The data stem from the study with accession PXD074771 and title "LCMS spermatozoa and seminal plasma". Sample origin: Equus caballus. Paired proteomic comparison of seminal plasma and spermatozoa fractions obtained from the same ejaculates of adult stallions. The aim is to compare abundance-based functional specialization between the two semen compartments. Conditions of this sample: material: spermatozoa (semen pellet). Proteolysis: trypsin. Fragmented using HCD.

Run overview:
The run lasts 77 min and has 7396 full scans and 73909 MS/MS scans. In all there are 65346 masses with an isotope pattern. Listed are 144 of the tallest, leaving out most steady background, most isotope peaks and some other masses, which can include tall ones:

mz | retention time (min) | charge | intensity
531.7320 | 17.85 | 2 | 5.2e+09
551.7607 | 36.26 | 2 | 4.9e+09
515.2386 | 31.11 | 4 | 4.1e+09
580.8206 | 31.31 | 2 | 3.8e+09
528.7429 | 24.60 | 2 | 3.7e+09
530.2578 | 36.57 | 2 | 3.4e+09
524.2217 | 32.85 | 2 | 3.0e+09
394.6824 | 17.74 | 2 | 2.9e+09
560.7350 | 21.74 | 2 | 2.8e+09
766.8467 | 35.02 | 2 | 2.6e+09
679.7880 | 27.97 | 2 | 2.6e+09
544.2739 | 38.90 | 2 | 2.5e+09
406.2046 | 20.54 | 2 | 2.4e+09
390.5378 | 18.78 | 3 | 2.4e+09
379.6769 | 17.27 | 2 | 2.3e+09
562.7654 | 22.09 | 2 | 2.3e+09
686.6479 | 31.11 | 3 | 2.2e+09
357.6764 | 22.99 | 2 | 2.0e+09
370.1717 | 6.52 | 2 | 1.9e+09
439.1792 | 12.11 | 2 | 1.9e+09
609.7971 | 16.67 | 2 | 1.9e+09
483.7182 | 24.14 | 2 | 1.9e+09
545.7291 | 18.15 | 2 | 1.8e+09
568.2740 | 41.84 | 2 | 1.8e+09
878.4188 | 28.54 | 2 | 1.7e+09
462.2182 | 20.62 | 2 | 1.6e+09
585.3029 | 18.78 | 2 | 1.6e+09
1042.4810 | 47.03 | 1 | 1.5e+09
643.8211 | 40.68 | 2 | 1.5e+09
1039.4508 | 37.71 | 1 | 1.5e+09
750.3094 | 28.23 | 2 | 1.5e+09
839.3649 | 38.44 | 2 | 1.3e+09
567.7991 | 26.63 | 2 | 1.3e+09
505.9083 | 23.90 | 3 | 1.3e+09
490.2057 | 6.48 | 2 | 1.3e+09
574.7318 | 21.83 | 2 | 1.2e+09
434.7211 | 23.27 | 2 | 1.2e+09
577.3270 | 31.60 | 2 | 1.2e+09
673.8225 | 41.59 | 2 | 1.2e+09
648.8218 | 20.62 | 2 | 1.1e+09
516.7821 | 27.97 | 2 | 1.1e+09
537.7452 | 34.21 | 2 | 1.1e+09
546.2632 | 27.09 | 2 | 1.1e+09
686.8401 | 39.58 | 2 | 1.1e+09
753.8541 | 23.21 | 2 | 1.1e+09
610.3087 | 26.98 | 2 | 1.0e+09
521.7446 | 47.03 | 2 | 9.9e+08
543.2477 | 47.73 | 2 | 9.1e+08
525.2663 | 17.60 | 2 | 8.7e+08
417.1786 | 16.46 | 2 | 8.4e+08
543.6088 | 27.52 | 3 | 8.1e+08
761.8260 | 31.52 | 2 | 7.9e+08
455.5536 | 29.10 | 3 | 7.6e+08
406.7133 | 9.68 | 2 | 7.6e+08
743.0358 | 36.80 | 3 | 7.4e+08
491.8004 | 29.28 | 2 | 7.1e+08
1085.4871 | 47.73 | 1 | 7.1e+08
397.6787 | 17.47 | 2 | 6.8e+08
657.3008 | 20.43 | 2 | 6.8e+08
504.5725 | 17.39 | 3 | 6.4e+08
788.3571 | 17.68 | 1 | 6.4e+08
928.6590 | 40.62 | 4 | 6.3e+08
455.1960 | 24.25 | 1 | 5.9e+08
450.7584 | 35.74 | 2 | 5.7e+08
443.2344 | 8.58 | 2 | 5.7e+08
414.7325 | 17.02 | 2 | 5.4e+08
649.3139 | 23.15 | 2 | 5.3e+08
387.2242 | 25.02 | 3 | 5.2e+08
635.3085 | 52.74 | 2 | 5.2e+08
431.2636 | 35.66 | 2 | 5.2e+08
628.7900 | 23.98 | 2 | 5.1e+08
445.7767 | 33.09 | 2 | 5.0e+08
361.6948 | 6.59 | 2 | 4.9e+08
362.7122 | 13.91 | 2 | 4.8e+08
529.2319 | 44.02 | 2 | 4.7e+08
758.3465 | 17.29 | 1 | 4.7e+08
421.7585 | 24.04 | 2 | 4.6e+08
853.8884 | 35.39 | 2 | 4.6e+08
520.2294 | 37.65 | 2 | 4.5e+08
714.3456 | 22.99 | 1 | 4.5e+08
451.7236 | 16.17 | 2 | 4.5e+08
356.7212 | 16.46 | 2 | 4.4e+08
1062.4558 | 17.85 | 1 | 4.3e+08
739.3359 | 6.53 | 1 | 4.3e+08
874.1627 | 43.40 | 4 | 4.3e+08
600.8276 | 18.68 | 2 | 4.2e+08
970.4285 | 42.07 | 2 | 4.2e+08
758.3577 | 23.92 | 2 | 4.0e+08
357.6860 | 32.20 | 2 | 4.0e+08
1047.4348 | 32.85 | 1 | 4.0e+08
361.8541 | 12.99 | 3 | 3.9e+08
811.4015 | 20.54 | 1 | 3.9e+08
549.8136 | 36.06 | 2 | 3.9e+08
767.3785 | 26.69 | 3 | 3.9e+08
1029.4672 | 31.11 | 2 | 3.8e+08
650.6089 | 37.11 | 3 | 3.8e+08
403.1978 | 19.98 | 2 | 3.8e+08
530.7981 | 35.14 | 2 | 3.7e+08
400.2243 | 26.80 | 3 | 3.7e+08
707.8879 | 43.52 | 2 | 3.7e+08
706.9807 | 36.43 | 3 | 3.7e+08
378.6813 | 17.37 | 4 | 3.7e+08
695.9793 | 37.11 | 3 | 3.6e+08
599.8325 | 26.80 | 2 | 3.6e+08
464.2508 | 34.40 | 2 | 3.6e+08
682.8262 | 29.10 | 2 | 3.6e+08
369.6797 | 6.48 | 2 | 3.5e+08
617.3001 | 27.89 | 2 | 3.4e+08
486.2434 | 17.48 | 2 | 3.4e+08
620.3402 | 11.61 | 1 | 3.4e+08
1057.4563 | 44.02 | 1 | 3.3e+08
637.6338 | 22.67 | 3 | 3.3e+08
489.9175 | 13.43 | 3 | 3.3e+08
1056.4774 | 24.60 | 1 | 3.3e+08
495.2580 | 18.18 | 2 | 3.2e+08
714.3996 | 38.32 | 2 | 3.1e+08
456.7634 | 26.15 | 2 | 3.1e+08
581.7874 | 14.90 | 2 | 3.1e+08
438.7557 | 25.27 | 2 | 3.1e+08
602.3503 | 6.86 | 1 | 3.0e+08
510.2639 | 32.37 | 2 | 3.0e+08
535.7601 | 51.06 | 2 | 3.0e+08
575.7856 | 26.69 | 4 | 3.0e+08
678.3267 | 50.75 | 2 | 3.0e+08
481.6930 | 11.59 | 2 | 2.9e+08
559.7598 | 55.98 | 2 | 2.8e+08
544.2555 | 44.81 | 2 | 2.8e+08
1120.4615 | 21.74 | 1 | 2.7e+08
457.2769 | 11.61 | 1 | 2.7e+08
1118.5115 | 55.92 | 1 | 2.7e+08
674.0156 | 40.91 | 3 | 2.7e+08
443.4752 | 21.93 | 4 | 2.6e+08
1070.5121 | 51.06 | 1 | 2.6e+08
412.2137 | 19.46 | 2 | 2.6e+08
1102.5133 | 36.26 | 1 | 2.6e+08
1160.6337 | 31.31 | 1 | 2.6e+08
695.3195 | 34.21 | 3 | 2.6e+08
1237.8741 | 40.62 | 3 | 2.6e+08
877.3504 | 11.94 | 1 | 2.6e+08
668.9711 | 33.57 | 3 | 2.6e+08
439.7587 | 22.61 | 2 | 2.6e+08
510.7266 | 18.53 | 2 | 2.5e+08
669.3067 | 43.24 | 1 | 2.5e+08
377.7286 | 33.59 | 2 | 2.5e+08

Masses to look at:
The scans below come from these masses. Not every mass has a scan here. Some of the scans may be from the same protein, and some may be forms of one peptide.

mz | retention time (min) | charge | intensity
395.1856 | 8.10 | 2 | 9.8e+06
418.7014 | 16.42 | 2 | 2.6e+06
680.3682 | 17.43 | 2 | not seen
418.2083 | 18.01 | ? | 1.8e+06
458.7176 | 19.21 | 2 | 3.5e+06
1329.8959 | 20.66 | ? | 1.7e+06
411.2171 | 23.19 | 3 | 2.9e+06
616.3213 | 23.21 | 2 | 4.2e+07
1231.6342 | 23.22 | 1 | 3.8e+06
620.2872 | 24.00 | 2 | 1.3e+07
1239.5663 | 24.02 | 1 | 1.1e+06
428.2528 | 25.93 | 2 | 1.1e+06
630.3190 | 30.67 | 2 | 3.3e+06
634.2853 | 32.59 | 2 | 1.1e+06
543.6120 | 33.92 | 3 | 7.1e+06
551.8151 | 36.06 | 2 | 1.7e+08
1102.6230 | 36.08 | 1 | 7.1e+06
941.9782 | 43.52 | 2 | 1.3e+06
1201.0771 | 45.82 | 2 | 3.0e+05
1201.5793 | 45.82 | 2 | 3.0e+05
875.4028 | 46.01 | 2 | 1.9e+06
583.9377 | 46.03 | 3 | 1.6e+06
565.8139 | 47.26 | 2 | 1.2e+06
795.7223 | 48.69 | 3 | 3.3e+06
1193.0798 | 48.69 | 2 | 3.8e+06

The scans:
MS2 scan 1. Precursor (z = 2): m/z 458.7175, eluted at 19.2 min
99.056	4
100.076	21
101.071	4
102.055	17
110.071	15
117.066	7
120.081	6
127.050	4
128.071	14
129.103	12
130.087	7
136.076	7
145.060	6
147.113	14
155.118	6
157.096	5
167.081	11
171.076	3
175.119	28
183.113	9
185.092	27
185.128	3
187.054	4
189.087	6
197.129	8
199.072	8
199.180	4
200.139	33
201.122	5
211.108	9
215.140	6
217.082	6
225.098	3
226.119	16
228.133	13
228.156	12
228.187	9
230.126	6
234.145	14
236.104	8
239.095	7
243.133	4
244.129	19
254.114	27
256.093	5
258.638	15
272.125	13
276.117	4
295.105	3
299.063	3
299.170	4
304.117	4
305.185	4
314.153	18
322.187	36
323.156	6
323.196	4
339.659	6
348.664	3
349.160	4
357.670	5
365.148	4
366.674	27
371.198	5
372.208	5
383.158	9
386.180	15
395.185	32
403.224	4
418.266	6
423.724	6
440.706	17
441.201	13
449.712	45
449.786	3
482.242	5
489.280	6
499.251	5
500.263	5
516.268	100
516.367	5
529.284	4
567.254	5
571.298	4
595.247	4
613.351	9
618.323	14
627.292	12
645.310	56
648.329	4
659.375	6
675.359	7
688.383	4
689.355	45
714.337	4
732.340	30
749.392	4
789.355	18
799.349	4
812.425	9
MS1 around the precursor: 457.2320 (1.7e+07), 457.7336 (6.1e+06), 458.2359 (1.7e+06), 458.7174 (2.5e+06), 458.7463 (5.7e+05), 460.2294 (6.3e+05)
Potential peptides:
- (fo)-VGSEGHFR: 0.90
Protein: Lipocalin 15 (LCN15, A0A9L0R8M7)
Annotated peaks:
- y4, 516.27
- y5, 645.31
- precursor-H2O^2+, 449.71
- y2, 322.19
- y7^2+, 395.19
- y6, 732.34
- y1, 175.12
- y6^2+, 366.67
- b3-H2O, 254.11
- b2, 185.09
- a1, 100.08
- a3, 244.13
- y5-H2O^2+, 314.15
- E immonium, 102.06
- y4^2+, 258.64
- H immonium, 110.07
- y7-H2O^2+, 386.18
- b1, 128.07
- b3, 272.13
- b2-H2O, 167.08
- b4-H2O, 383.16
- int. SE-H2O, 199.07
- int. GS-CO, 117.07
- int. GS, 145.06
- y5^2+, 323.16
- int. SE, 217.08
- F immonium, 120.08
- int. SE-CO, 189.09
- a2, 157.10
- a6, 567.25
- y6-H2O^2+, 357.67
- int. GS-H2O, 127.05
- y6-H2O, 714.34
- b6, 595.25

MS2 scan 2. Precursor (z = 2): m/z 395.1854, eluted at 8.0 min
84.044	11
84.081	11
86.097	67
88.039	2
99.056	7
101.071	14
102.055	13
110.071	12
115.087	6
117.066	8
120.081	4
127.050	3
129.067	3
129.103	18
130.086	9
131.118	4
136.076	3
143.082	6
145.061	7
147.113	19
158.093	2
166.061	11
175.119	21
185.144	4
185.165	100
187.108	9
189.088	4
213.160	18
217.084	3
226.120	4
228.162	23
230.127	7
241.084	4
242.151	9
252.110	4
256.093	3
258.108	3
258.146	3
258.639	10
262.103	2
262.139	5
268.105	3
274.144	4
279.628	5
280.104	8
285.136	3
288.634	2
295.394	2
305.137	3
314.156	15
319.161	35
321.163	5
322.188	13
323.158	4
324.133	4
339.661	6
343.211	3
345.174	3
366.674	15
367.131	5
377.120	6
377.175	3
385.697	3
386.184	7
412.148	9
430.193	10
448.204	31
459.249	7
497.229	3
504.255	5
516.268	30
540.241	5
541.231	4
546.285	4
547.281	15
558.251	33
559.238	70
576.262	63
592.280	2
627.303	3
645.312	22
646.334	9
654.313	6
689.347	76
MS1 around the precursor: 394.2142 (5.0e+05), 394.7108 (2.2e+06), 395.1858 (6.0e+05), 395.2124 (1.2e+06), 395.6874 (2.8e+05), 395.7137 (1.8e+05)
Relative to scan 1, the neutral mass is about 127.06 Da lighter. The peaks in common include that scan's y1, y2, y4, y4^2+, y5, y5^2+ and y6^2+. Moved by the same mass: that scan's b3 to 145.06 (b2 here).
Potential peptides:
- GSEGHFR: 0.99
Protein: Lipocalin 15 (LCN15, A0A9L0R8M7)
Annotated peaks:
- y4, 516.27
- y5, 645.31
- y1, 175.12
- y5-H2O^2+, 314.16
- y6^2+, 366.67
- y2, 322.19
- E immonium, 102.06
- H immonium, 110.07
- E-H2O immonium, 84.04
- y4^2+, 258.64
- a2, 117.07
- precursor-H2O^2+, 386.18
- y3, 459.25
- b2, 145.06
- y5^2+, 323.16
- F immonium, 120.08
- b2-H2O, 127.05
- y5-H2O, 627.30
- b3-H2O, 256.09
- y1-NH3, 158.09

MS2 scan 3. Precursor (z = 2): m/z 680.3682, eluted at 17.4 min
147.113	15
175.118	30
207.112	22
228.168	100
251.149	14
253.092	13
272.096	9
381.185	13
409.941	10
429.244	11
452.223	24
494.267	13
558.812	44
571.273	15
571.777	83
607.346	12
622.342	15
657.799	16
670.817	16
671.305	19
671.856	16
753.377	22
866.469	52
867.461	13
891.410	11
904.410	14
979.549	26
Potential peptides:
- KDHLLMSTSTVK: 0.99
Protein: Lipocalin 15 (LCN15, A0A9L0R8M7)
Annotated peaks:
- y2-H2O, 228.17
- y8, 866.47
- y10^2+, 558.81
- y9, 979.55
- y7, 753.38
- precursor-NH3^2+, 671.86
- y6, 622.34
- y1, 147.11
- b3, 381.19
- b4, 494.27
- b5, 607.35

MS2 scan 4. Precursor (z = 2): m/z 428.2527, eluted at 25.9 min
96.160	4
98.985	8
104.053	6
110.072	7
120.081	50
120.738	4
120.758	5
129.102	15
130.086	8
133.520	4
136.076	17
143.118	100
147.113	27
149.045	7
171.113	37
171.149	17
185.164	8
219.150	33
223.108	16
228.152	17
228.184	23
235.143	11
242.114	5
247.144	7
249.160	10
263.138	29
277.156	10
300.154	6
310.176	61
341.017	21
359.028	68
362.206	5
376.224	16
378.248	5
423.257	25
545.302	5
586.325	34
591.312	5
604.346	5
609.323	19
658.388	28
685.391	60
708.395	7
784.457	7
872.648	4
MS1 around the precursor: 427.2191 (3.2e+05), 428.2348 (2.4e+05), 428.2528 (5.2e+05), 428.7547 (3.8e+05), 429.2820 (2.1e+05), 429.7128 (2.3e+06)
Potential peptides:
- AVVYIYK: 0.99
Protein: Lipocalin 15 (LCN15, A0A9L0R8M7)
Annotated peaks:
- a2, 143.12
- y2, 310.18
- y5, 685.39
- b2, 171.11
- y4, 586.33
- int. VY, 263.14
- y1, 147.11
- y3, 423.26
- Y immonium, 136.08
- int. VYI, 376.22
- y1-H2O, 129.10
- int. VY-CO, 235.14
- int. YI-CO, 249.16
- int. YI, 277.16
- y1-NH3, 130.09
- y6, 784.46
- int. VVY, 362.21

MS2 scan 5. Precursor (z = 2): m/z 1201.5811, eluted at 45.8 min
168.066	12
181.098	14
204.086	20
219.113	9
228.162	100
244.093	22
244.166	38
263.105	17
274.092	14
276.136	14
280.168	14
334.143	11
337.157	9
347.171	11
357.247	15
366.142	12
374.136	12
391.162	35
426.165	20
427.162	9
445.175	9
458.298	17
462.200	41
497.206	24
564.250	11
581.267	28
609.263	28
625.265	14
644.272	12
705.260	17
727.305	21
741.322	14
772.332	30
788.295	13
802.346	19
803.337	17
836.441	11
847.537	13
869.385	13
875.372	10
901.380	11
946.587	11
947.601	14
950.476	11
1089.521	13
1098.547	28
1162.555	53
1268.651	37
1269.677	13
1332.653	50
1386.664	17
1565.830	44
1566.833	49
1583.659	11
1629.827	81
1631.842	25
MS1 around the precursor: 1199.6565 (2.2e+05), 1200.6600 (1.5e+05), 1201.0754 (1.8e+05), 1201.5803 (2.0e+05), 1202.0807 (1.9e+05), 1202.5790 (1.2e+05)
Potential peptides:
- AFQDFYPTVGLPDDMM(ox)VTLPK at M+1: 0.55
- AFQDFYPTVGLPDDM(ox)MVTLPK at M+1: 0.45
Protein: Lipocalin 15 (LCN15, A0A9L0R8M7)
Annotated peaks for the first candidate:
- y15, 1629.83
- y10, 1162.56
- y12, 1332.65
- y15-CH4SO M+1, 1566.83
- y15-CH4SO, 1565.83
- b4, 462.20
- y2, 244.17
- y12-CH4SO, 1268.65
- int. FQD, 391.16
- b6, 772.33
- y10-CH4SO, 1098.55
- b5, 609.26
- int. DFY, 426.17
- int. PDDMM(ox)V, 705.26
- y4, 458.30
- y3, 357.25
- b7, 869.39
- b3, 347.17
- y8, 950.48
- b4-NH3, 445.18
- b2, 219.11

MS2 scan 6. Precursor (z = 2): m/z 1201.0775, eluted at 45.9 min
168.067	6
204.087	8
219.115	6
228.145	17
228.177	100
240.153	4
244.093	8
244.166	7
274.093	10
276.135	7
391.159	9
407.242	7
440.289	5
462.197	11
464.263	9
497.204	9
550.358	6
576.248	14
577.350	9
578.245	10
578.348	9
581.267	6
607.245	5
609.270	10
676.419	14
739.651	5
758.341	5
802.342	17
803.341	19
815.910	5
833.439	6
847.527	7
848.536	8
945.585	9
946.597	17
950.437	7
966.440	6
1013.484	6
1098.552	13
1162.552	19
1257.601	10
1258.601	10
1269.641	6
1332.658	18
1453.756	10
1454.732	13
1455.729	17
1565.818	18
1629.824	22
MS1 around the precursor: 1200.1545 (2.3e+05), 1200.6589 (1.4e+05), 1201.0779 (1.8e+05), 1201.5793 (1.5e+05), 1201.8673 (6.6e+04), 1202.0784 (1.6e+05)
Potential peptides:
- AFQDFYPTVGLPDDM(ox)MVTLPK: 0.45
- AFQDFYPTVGLPDDMM(ox)VTLPK: 0.40
Protein: Lipocalin 15 (LCN15, A0A9L0R8M7)
Annotated peaks for the first candidate:
- y15, 1629.82
- y10, 1162.55
- y12, 1332.66
- y10-CH4SO, 1098.55
- b4, 462.20
- y11-NH3, 1258.60
- b5, 609.27
- int. FQD, 391.16
- y2, 244.17
- b2, 219.12
- y4-H2O, 440.29

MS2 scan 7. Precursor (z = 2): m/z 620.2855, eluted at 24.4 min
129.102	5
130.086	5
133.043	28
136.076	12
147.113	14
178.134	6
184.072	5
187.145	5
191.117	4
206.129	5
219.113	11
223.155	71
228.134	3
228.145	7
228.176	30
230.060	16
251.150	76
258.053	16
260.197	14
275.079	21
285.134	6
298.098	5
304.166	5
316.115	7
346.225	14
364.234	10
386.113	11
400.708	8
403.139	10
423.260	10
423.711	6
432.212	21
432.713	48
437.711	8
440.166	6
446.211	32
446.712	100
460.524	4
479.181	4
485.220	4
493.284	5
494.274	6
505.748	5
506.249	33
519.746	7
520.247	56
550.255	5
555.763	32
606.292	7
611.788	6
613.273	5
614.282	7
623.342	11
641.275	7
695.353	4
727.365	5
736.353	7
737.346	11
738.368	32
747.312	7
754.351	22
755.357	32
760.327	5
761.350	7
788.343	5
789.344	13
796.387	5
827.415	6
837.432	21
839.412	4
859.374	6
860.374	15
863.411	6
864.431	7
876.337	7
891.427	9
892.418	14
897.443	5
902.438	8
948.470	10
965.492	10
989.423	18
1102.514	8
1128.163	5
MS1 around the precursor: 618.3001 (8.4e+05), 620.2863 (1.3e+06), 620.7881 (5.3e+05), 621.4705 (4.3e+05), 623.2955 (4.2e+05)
Potential peptides:
- C(cam)NQVDAEYLK: 0.99
Protein: Lipocalin 15 (LCN15, A0A9L0R8M7)
Annotated peaks:
- y6, 738.37
- a1, 133.04
- b2, 275.08
- y7, 837.43
- b2-NH3, 258.05
- y2, 260.20
- y1, 147.11
- Y immonium, 136.08
- b3-NH3, 386.11
- y5, 623.34
- b3, 403.14
- y3, 423.26
- y8-NH3, 948.47
- y8, 965.49
- y1-NH3, 130.09
- y1-H2O, 129.10

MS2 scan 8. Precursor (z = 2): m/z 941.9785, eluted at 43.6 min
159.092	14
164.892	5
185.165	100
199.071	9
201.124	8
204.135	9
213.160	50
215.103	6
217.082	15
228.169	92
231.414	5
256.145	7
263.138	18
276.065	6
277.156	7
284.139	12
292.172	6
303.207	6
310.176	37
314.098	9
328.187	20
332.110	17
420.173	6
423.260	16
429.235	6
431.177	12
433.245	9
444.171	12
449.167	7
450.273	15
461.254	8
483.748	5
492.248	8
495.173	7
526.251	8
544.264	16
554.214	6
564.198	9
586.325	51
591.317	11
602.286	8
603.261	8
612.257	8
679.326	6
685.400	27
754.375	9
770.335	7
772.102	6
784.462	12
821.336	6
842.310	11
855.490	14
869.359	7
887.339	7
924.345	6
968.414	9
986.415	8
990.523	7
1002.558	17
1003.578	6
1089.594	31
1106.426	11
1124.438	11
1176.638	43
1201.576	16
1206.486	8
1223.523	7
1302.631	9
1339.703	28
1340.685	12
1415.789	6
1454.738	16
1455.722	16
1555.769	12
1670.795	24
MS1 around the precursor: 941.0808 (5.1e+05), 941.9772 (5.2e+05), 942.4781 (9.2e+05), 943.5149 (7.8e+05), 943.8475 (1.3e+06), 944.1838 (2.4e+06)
Relative to scan 4, this peptide measures about 1027.45 Da heavier. Shared peaks include scan 4's y2, y3, y4, y5 and y6.
Potential peptides:
- IVDTDYSSFAVVYIYK: 0.99
Protein: Lipocalin 15 (LCN15, A0A9L0R8M7)
Annotated peaks:
- a2, 185.17
- y4, 586.33
- b2, 213.16
- y10, 1176.64
- y2, 310.18
- y9, 1089.59
- y11, 1339.70
- y5, 685.40
- y14, 1670.80
- b3, 328.19
- int. VY, 263.14
- y8, 1002.56
- int. DTD, 332.11
- y3, 423.26
- y12, 1454.74
- b5, 544.26
- int. DT, 217.08
- y7, 855.49
- int. VDTD, 431.18
- y6, 784.46
- y13, 1555.77
- int. AVVY, 433.25
- int. DTD-H2O, 314.10
- int. DT-H2O, 199.07
- b5-H2O, 526.25
- int. YI, 277.16
- int. DTDY, 495.17
- b4, 429.24
- int. VD, 215.10

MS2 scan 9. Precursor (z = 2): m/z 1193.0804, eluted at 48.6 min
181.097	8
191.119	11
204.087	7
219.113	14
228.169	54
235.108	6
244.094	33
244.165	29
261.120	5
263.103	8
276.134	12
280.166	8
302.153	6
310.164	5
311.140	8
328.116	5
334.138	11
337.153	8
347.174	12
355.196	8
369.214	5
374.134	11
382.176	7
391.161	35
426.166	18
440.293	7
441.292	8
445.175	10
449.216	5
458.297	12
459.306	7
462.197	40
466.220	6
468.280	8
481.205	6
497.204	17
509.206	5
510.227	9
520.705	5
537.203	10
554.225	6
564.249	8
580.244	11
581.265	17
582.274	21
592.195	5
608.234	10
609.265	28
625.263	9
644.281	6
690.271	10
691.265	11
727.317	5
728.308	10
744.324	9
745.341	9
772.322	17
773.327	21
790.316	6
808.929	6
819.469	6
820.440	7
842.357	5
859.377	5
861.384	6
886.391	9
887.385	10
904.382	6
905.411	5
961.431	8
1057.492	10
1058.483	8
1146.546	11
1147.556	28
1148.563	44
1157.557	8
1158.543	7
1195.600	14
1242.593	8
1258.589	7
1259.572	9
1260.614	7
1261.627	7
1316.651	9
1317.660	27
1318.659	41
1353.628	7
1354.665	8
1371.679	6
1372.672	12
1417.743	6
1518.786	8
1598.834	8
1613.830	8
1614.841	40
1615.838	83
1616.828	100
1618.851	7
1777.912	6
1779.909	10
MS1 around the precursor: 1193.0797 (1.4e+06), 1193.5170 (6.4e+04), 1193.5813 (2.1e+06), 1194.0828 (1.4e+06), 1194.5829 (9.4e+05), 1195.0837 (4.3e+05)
Potential peptides:
- AFQDFYPTVGLPDDMMVTLPK: 0.99
Protein: Lipocalin 15 (LCN15, A0A9L0R8M7)
Annotated peaks:
- y20-H2O^2+, 1148.56
- b12-H2O, 1318.66
- b4, 462.20
- int. FQD, 391.16
- y2, 244.17
- b5, 609.27
- int. DFY, 426.17
- b6, 772.32
- b2, 219.11
- y4, 458.30
- b3, 347.17
- a2, 191.12
- y10, 1146.55
- b4-NH3, 445.18
- y12, 1316.65
- int. PTVGL, 468.28
- y11-NH3, 1242.59
- y20^2+, 1157.56
- y15, 1613.83
- int. PTVG, 355.20
- y4-H2O, 440.29
- int. QDFY, 554.23
- int. PDD, 328.12

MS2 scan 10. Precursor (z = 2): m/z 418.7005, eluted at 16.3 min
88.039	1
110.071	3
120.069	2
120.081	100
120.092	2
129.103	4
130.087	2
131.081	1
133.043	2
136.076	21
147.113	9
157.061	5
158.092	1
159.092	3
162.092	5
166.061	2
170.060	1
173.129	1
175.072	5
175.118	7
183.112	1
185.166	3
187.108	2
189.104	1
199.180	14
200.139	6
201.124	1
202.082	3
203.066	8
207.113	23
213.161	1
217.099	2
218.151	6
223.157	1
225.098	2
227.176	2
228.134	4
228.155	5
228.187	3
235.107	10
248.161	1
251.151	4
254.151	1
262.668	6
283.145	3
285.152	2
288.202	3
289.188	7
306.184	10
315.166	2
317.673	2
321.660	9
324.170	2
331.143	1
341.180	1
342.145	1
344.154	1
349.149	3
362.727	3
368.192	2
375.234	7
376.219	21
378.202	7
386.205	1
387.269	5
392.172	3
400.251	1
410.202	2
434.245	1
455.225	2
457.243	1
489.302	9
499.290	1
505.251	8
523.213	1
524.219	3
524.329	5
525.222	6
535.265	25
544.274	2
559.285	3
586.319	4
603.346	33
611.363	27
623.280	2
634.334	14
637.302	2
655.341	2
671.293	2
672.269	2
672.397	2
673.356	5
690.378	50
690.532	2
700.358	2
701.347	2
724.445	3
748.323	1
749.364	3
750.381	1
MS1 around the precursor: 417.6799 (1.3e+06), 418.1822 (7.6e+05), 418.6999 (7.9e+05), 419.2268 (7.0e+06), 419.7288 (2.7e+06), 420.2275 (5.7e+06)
Potential peptides:
- SDVC(cam)SLR: 0.90
Protein: Lipocalin 15 (LCN15, A0A9L0R8M7)
Annotated peaks:
- y4, 535.27
- y5, 634.33
- b2, 203.07
- y3, 375.23
- y1, 175.12
- a2, 175.07
- y6, 749.36
- y2, 288.20
- C(cam) immonium, 133.04
- y5^2+, 317.67
- y1-NH3, 158.09
- D immonium, 88.04
Likely co-fragmented peptide: FSNISAAK (2+), giving y1 147.11, y2 218.15, b2 235.11, y3 289.19, b3 349.15, y4 376.22, y5 489.30, y6 603.35, y7 690.38

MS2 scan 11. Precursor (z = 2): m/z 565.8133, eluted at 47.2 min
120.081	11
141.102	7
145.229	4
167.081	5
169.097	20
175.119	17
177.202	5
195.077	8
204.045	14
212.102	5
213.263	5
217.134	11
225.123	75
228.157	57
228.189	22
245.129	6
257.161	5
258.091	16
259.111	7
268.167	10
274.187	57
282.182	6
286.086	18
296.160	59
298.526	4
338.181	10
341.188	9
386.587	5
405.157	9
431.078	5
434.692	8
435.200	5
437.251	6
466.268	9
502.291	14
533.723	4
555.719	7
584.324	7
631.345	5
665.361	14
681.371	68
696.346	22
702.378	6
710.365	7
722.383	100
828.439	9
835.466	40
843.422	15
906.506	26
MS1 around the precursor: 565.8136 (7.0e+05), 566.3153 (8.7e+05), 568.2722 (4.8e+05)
Potential peptides:
- (fo)-VPALGYLDVR: 0.85
Protein: Lipocalin 15 (LCN15, A0A9L0R8M7)
Annotated peaks:
- y6, 722.38
- b2, 225.12
- b3, 296.16
- y2, 274.19
- y7, 835.47
- y8, 906.51
- int. PA, 169.10
- y1, 175.12
- y5, 665.36
- a3, 268.17
- b5, 466.27
- int. PA-CO, 141.10
- int. PAL, 282.18
- y2-NH3, 257.16

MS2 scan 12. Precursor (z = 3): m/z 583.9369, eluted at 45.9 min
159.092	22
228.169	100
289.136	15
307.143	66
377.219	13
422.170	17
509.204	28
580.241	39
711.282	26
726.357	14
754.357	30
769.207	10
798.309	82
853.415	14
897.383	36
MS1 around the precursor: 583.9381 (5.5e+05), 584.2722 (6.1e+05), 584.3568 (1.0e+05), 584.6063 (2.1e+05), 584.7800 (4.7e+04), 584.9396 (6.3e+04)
Potential peptides:
- FSGLWYVVSMASDC(cam)K: 0.99
Protein: Lipocalin 15 (LCN15, A0A9L0R8M7)
Annotated peaks:
- y7, 798.31
- y2, 307.14
- y5, 580.24
- y8, 897.38
- b6, 754.36
- y4, 509.20
- y6, 711.28
- W immonium, 159.09
- y3, 422.17
- a6, 726.36
- b7, 853.42

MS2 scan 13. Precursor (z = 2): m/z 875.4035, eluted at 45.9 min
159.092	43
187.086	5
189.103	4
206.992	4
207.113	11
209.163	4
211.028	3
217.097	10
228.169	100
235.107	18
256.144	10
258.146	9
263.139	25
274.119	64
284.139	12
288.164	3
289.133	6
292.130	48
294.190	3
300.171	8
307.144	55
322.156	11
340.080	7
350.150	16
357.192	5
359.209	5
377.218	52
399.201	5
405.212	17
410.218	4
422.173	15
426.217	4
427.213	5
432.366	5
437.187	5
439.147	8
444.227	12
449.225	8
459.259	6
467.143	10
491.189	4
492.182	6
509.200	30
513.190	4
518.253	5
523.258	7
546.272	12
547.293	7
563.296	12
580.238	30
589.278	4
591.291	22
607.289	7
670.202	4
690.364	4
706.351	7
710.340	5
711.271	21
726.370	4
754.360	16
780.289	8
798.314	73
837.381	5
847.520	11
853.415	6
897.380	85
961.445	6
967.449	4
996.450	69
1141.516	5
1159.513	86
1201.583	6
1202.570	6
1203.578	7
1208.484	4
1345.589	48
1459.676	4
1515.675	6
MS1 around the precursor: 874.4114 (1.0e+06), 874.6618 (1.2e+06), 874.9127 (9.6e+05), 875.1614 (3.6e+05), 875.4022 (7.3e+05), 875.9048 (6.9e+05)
The same neutral mass as scan 12, in a different charge state and at about the same time. Recurring here: scan 12's b7, y2, y3, y4, y5, y6, y7 and y8.
Potential peptides:
- FSGLWYVVSMASDC(cam)K: 0.99
Protein: Lipocalin 15 (LCN15, A0A9L0R8M7)
Annotated peaks:
- y10, 1159.51
- y8, 897.38
- y7, 798.31
- y9, 996.45
- b3-H2O, 274.12
- y2, 307.14
- a4, 377.22
- y11, 1345.59
- b3, 292.13
- W immonium, 159.09
- y5, 580.24
- y4, 509.20
- int. YV, 263.14
- b5, 591.29
- y6, 711.27
- b2, 235.11
- b4, 405.21
- int. WY, 350.15
- b6, 754.36
- y3, 422.17
- a5, 563.30
- a2, 207.11
- int. WY-CO, 322.16
- b2-H2O, 217.10
- int. SGL, 258.15
- int. LW, 300.17
- y7-H2O, 780.29
- y2-H2O, 289.13
- y4-NH3, 492.18
- y13, 1515.68
- b7, 853.42
- int. GLW, 357.19
- y10-H2O, 1141.52
- y4-H2O, 491.19

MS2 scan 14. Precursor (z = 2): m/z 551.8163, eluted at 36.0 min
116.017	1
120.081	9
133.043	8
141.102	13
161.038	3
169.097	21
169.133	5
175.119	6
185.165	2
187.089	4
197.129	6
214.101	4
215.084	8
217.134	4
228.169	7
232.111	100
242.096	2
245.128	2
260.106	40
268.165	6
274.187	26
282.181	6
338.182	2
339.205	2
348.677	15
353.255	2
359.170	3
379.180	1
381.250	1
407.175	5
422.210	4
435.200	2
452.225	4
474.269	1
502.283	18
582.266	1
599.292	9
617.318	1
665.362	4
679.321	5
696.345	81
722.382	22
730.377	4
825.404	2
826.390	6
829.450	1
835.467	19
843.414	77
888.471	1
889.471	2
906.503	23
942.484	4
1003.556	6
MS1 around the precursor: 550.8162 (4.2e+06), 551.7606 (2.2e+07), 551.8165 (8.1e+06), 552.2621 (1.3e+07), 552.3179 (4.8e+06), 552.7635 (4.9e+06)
Compared with scan 11, this peptide measures about 27.99 Da lighter. Recurring here: that scan's y1, y2, y5, y6, y7 and y8. Shifted by that mass: that scan's b2 to 197.13, b3 to 268.17.
Potential peptides:
- VPALGYLDVR: 0.99
Protein: Lipocalin 15 (LCN15, A0A9L0R8M7)
Annotated peaks:
- y2, 274.19
- y8, 906.50
- y6, 722.38
- y7, 835.47
- y9^2+, 502.28
- b3, 268.17
- b2, 197.13
- y1, 175.12
- int. PAL, 282.18
- y9, 1003.56
- a2, 169.13
- y5, 665.36
- a4, 353.26
- y8-NH3, 889.47
- int. PALG, 339.21
- b8, 829.45
- b4, 381.25
Likely co-fragmented peptide: C(cam)VFPFNYR (2+), giving b2 260.11, y2 338.18, b3 407.18, y3 452.23, y4 599.29, y5 696.35, y6 843.41, y7 942.48

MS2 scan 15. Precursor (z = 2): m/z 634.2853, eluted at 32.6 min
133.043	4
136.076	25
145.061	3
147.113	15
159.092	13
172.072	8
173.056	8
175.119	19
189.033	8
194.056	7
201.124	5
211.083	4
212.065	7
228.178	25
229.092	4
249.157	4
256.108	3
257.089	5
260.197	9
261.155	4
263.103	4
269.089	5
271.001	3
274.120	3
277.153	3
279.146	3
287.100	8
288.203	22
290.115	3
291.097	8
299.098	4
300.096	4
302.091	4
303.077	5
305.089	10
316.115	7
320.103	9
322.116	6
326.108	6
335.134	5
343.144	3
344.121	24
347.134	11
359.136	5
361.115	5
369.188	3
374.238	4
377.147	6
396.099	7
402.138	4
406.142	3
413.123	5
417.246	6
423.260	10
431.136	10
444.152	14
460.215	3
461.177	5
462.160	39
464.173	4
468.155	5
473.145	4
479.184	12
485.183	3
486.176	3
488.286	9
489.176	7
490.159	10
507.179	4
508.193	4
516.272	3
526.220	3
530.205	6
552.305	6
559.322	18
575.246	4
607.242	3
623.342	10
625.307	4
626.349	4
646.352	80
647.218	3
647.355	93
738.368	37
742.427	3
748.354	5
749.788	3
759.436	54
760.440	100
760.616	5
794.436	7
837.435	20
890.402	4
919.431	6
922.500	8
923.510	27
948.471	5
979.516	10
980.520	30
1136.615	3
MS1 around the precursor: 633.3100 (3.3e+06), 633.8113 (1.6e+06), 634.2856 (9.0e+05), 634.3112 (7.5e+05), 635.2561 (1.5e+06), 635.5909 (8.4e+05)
Against scan 7, the neutral mass is about 28.00 Da heavier. Recurring here: that scan's y1, y2, y3, y5, y6 and y7. Moved by the same mass: that scan's b2 to 303.08, b3 to 431.14.
Potential peptides:
- (fo)-C(cam)NQVDAEYLK: 0.90
Protein: Lipocalin 15 (LCN15, A0A9L0R8M7)
Annotated peaks:
- y6, 738.37
- Y immonium, 136.08
- y7, 837.44
- y1, 147.11
- y5, 623.34
- y3, 423.26
- b3, 431.14
- y2, 260.20
- b1, 189.03
- y4, 552.31
- b4, 530.21
- b3-H2O, 413.12
- b2, 303.08
- y8-NH3, 948.47
- C(cam) immonium, 133.04

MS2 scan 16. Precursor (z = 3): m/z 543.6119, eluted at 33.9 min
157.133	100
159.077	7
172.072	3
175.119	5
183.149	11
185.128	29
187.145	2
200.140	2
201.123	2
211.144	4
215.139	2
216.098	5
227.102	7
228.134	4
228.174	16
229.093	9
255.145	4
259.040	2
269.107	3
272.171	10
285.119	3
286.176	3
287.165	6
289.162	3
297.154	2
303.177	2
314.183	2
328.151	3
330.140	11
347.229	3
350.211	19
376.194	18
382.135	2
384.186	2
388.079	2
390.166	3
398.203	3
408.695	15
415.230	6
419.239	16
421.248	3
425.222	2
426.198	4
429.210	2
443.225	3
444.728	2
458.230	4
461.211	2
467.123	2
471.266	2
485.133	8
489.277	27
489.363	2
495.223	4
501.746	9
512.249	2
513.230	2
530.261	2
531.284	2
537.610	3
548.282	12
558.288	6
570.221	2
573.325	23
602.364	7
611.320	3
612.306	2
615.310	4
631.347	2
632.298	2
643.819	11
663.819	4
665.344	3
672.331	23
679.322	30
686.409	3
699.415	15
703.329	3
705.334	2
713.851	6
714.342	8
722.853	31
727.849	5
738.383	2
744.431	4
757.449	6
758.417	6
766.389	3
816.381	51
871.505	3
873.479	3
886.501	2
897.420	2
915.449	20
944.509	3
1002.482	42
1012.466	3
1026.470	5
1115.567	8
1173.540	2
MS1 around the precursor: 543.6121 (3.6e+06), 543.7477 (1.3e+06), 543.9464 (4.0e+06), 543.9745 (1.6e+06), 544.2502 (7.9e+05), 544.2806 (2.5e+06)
Potential peptides:
- AITGGNLSVHMEFPR: 0.99
Protein: Lipocalin 15 (LCN15, A0A9L0R8M7)
Annotated peaks:
- a2, 157.13
- y6, 816.38
- y8, 1002.48
- y13^2+, 722.85
- y5, 679.32
- b2, 185.13
- y12^2+, 672.33
- y7, 915.45
- y3, 419.24
- y6^2+, 408.70
- y4, 548.28
- int. TGGN, 330.14
- y11^2+, 643.82
- y2, 272.17
- y8^2+, 501.75
- int. GGN, 229.09
- y13-NH3^2+, 714.34
- y9, 1115.57
- int. TG, 159.08
- y9^2+, 558.29
- y13-H2O^2+, 713.85
- y1, 175.12
- int. TGG, 216.10
- y2-NH3, 255.15
- y12-NH3^2+, 663.82
- y7^2+, 458.23
- y10^2+, 615.31
- int. NL, 228.13
- int. GN, 172.07
- b3, 286.18
- precursor-H2O^3+, 537.61
- int. HM, 269.11
- int. NL-CO, 200.14
- int. LS, 201.12
- int. IT, 215.14
- int. IT-CO, 187.15
Likely co-fragmented peptide: LKPEYLEALPETVK (3+), giving y3 347.23, y5 573.33, b5 631.35, y6 686.41, b6 744.43, y7 757.45, b8 944.51

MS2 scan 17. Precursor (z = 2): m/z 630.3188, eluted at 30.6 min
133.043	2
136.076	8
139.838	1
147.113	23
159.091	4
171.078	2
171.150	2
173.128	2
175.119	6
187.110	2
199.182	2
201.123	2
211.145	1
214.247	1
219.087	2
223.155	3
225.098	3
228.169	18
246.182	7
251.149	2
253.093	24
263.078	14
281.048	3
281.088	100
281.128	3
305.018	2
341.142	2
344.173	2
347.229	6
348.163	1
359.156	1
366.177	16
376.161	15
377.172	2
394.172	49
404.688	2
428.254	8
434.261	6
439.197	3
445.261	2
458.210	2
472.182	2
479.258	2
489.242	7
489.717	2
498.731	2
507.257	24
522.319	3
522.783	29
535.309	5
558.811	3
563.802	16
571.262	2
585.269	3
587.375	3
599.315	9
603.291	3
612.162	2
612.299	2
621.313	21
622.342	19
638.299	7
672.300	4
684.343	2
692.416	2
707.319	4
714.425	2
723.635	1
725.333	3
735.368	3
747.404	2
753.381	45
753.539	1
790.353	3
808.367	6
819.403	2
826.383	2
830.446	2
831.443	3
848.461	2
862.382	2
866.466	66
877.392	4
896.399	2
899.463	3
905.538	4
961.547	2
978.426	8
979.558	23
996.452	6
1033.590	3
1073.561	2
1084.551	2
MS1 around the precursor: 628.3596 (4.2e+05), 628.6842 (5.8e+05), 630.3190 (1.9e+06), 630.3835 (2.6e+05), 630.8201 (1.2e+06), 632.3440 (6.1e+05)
Relative to scan 3, the neutral mass is about 100.10 Da lighter. The peaks in common include that scan's y1, y6, y7, y8, y9 and y10^2+. Moved by the same mass: that scan's b3 to 281.09 (b2 here), b4 to 394.17 (b3 here), b5 to 507.26 (b4 here).
Potential peptides:
- (fo)-DHLLMSTSTVK: 0.90
Protein: Lipocalin 15 (LCN15, A0A9L0R8M7)
Annotated peaks:
- b2, 281.09
- y8, 866.47
- b3, 394.17
- y7, 753.38
- b4, 507.26
- a2, 253.09
- y9, 979.56
- y1, 147.11
- precursor-H2O^2+, 621.31
- y6, 622.34
- y2-H2O, 228.17
- a3, 366.18
- b3-H2O, 376.16
- b2-H2O, 263.08
- b5, 638.30
- y2, 246.18
- b4-H2O, 489.24
- y3, 347.23
- b9-H2O, 996.45
- b7-H2O, 808.37
- y4, 434.26
- y5, 535.31
- b6-H2O, 707.32
- y7-H2O, 735.37
- int. HL-CO, 223.16
- b6, 725.33
- y10^2+, 558.81
- y8-H2O, 848.46
- b7-H2O^2+, 404.69
- a4, 479.26
- y9-H2O, 961.55
- int. HL, 251.15
- b9-H2O^2+, 498.73
- b7, 826.38
- int. TV-CO, 173.13
- int. TV, 201.12

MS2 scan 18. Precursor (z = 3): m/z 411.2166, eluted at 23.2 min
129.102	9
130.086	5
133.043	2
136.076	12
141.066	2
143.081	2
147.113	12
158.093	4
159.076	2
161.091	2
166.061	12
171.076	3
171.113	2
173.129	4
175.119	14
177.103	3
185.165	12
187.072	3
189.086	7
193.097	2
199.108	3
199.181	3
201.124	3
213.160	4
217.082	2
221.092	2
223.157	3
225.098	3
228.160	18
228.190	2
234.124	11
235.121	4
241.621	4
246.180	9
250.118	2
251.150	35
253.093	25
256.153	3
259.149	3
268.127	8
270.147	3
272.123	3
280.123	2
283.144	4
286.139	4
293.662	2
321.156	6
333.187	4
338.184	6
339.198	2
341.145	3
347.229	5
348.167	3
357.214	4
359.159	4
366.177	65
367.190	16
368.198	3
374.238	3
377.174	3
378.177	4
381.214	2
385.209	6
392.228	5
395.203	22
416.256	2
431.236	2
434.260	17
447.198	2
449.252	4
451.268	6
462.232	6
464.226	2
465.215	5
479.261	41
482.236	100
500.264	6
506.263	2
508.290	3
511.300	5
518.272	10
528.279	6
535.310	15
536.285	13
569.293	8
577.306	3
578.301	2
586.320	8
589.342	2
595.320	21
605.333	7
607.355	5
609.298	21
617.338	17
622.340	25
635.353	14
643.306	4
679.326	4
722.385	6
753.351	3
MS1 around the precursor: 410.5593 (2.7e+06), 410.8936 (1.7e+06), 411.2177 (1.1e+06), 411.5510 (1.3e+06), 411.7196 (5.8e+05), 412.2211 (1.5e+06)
Against scan 17, this peptide measures about 28.00 Da lighter. Shared peaks include that scan's y1, y2, y3, y4, y5 and y6. Shifted by that mass: that scan's b2 to 253.09, b3 to 366.18, b4 to 479.26.
Potential peptides:
- DHLLMSTSTVK: 0.99
Protein: Lipocalin 15 (LCN15, A0A9L0R8M7)
Annotated peaks:
- b3, 366.18
- b4, 479.26
- y6, 622.34
- b2, 253.09
- y4, 434.26
- y5, 535.31
- y1, 147.11
- y2, 246.18
- y1-H2O, 129.10
- a3, 338.18
- a4, 451.27
- y3, 347.23
- y1-NH3, 130.09
- b6-H2O, 679.33
- b3-H2O, 348.17
- y5-H2O^2+, 259.15
- a2, 225.10
Likely co-fragmented peptide: IHPTSVISGYR (3+), giving y1 175.12, b2 251.15, y3 395.20, b4 449.25, y4 482.24, b5 536.29, y5 595.32, b6 635.35

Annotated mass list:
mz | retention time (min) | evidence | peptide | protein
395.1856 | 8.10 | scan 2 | GSEGHFR | LCN15
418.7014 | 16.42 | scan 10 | SDVC(cam)SLR | LCN15
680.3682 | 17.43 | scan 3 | KDHLLMSTSTVK | LCN15
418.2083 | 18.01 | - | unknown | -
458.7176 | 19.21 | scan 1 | (fo)-VGSEGHFR | LCN15
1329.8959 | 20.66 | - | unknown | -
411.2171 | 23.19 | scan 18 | DHLLMSTSTVK | LCN15
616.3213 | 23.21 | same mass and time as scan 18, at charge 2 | DHLLMSTSTVK | LCN15
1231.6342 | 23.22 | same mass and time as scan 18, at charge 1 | DHLLMSTSTVK | LCN15
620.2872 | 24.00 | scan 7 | C(cam)NQVDAEYLK | LCN15
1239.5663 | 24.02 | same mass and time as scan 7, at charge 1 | C(cam)NQVDAEYLK | LCN15
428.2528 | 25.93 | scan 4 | AVVYIYK | LCN15
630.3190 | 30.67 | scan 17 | (fo)-DHLLMSTSTVK | LCN15
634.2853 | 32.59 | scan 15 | (fo)-C(cam)NQVDAEYLK | LCN15
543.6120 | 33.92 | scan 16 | AITGGNLSVHMEFPR | LCN15
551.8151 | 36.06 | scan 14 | VPALGYLDVR | LCN15
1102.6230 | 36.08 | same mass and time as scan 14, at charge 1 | VPALGYLDVR | LCN15
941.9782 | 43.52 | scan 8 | IVDTDYSSFAVVYIYK | LCN15
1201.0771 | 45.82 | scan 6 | AFQDFYPTVGLPDDM(ox)MVTLPK (site uncertain) | LCN15
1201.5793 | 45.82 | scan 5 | AFQDFYPTVGLPDDMM(ox)VTLPK at M+1 (site uncertain) | LCN15
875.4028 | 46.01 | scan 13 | FSGLWYVVSMASDC(cam)K | LCN15
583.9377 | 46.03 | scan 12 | FSGLWYVVSMASDC(cam)K | LCN15
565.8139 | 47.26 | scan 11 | (fo)-VPALGYLDVR | LCN15
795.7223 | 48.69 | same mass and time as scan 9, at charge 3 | AFQDFYPTVGLPDDMMVTLPK | LCN15
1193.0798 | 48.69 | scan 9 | AFQDFYPTVGLPDDMMVTLPK | LCN15

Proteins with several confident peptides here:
- Scans 1, 2, 3, 4, 5, 6, 7, 8, 9, 10, 11, 12, 13, 14, 15, 16, 17 and 18: 12 peptides of Lipocalin 15 (LCN15, A0A9L0R8M7). These scans cover residues 51-65, 71-97, 101-144 and 170-197 of its 202 residues.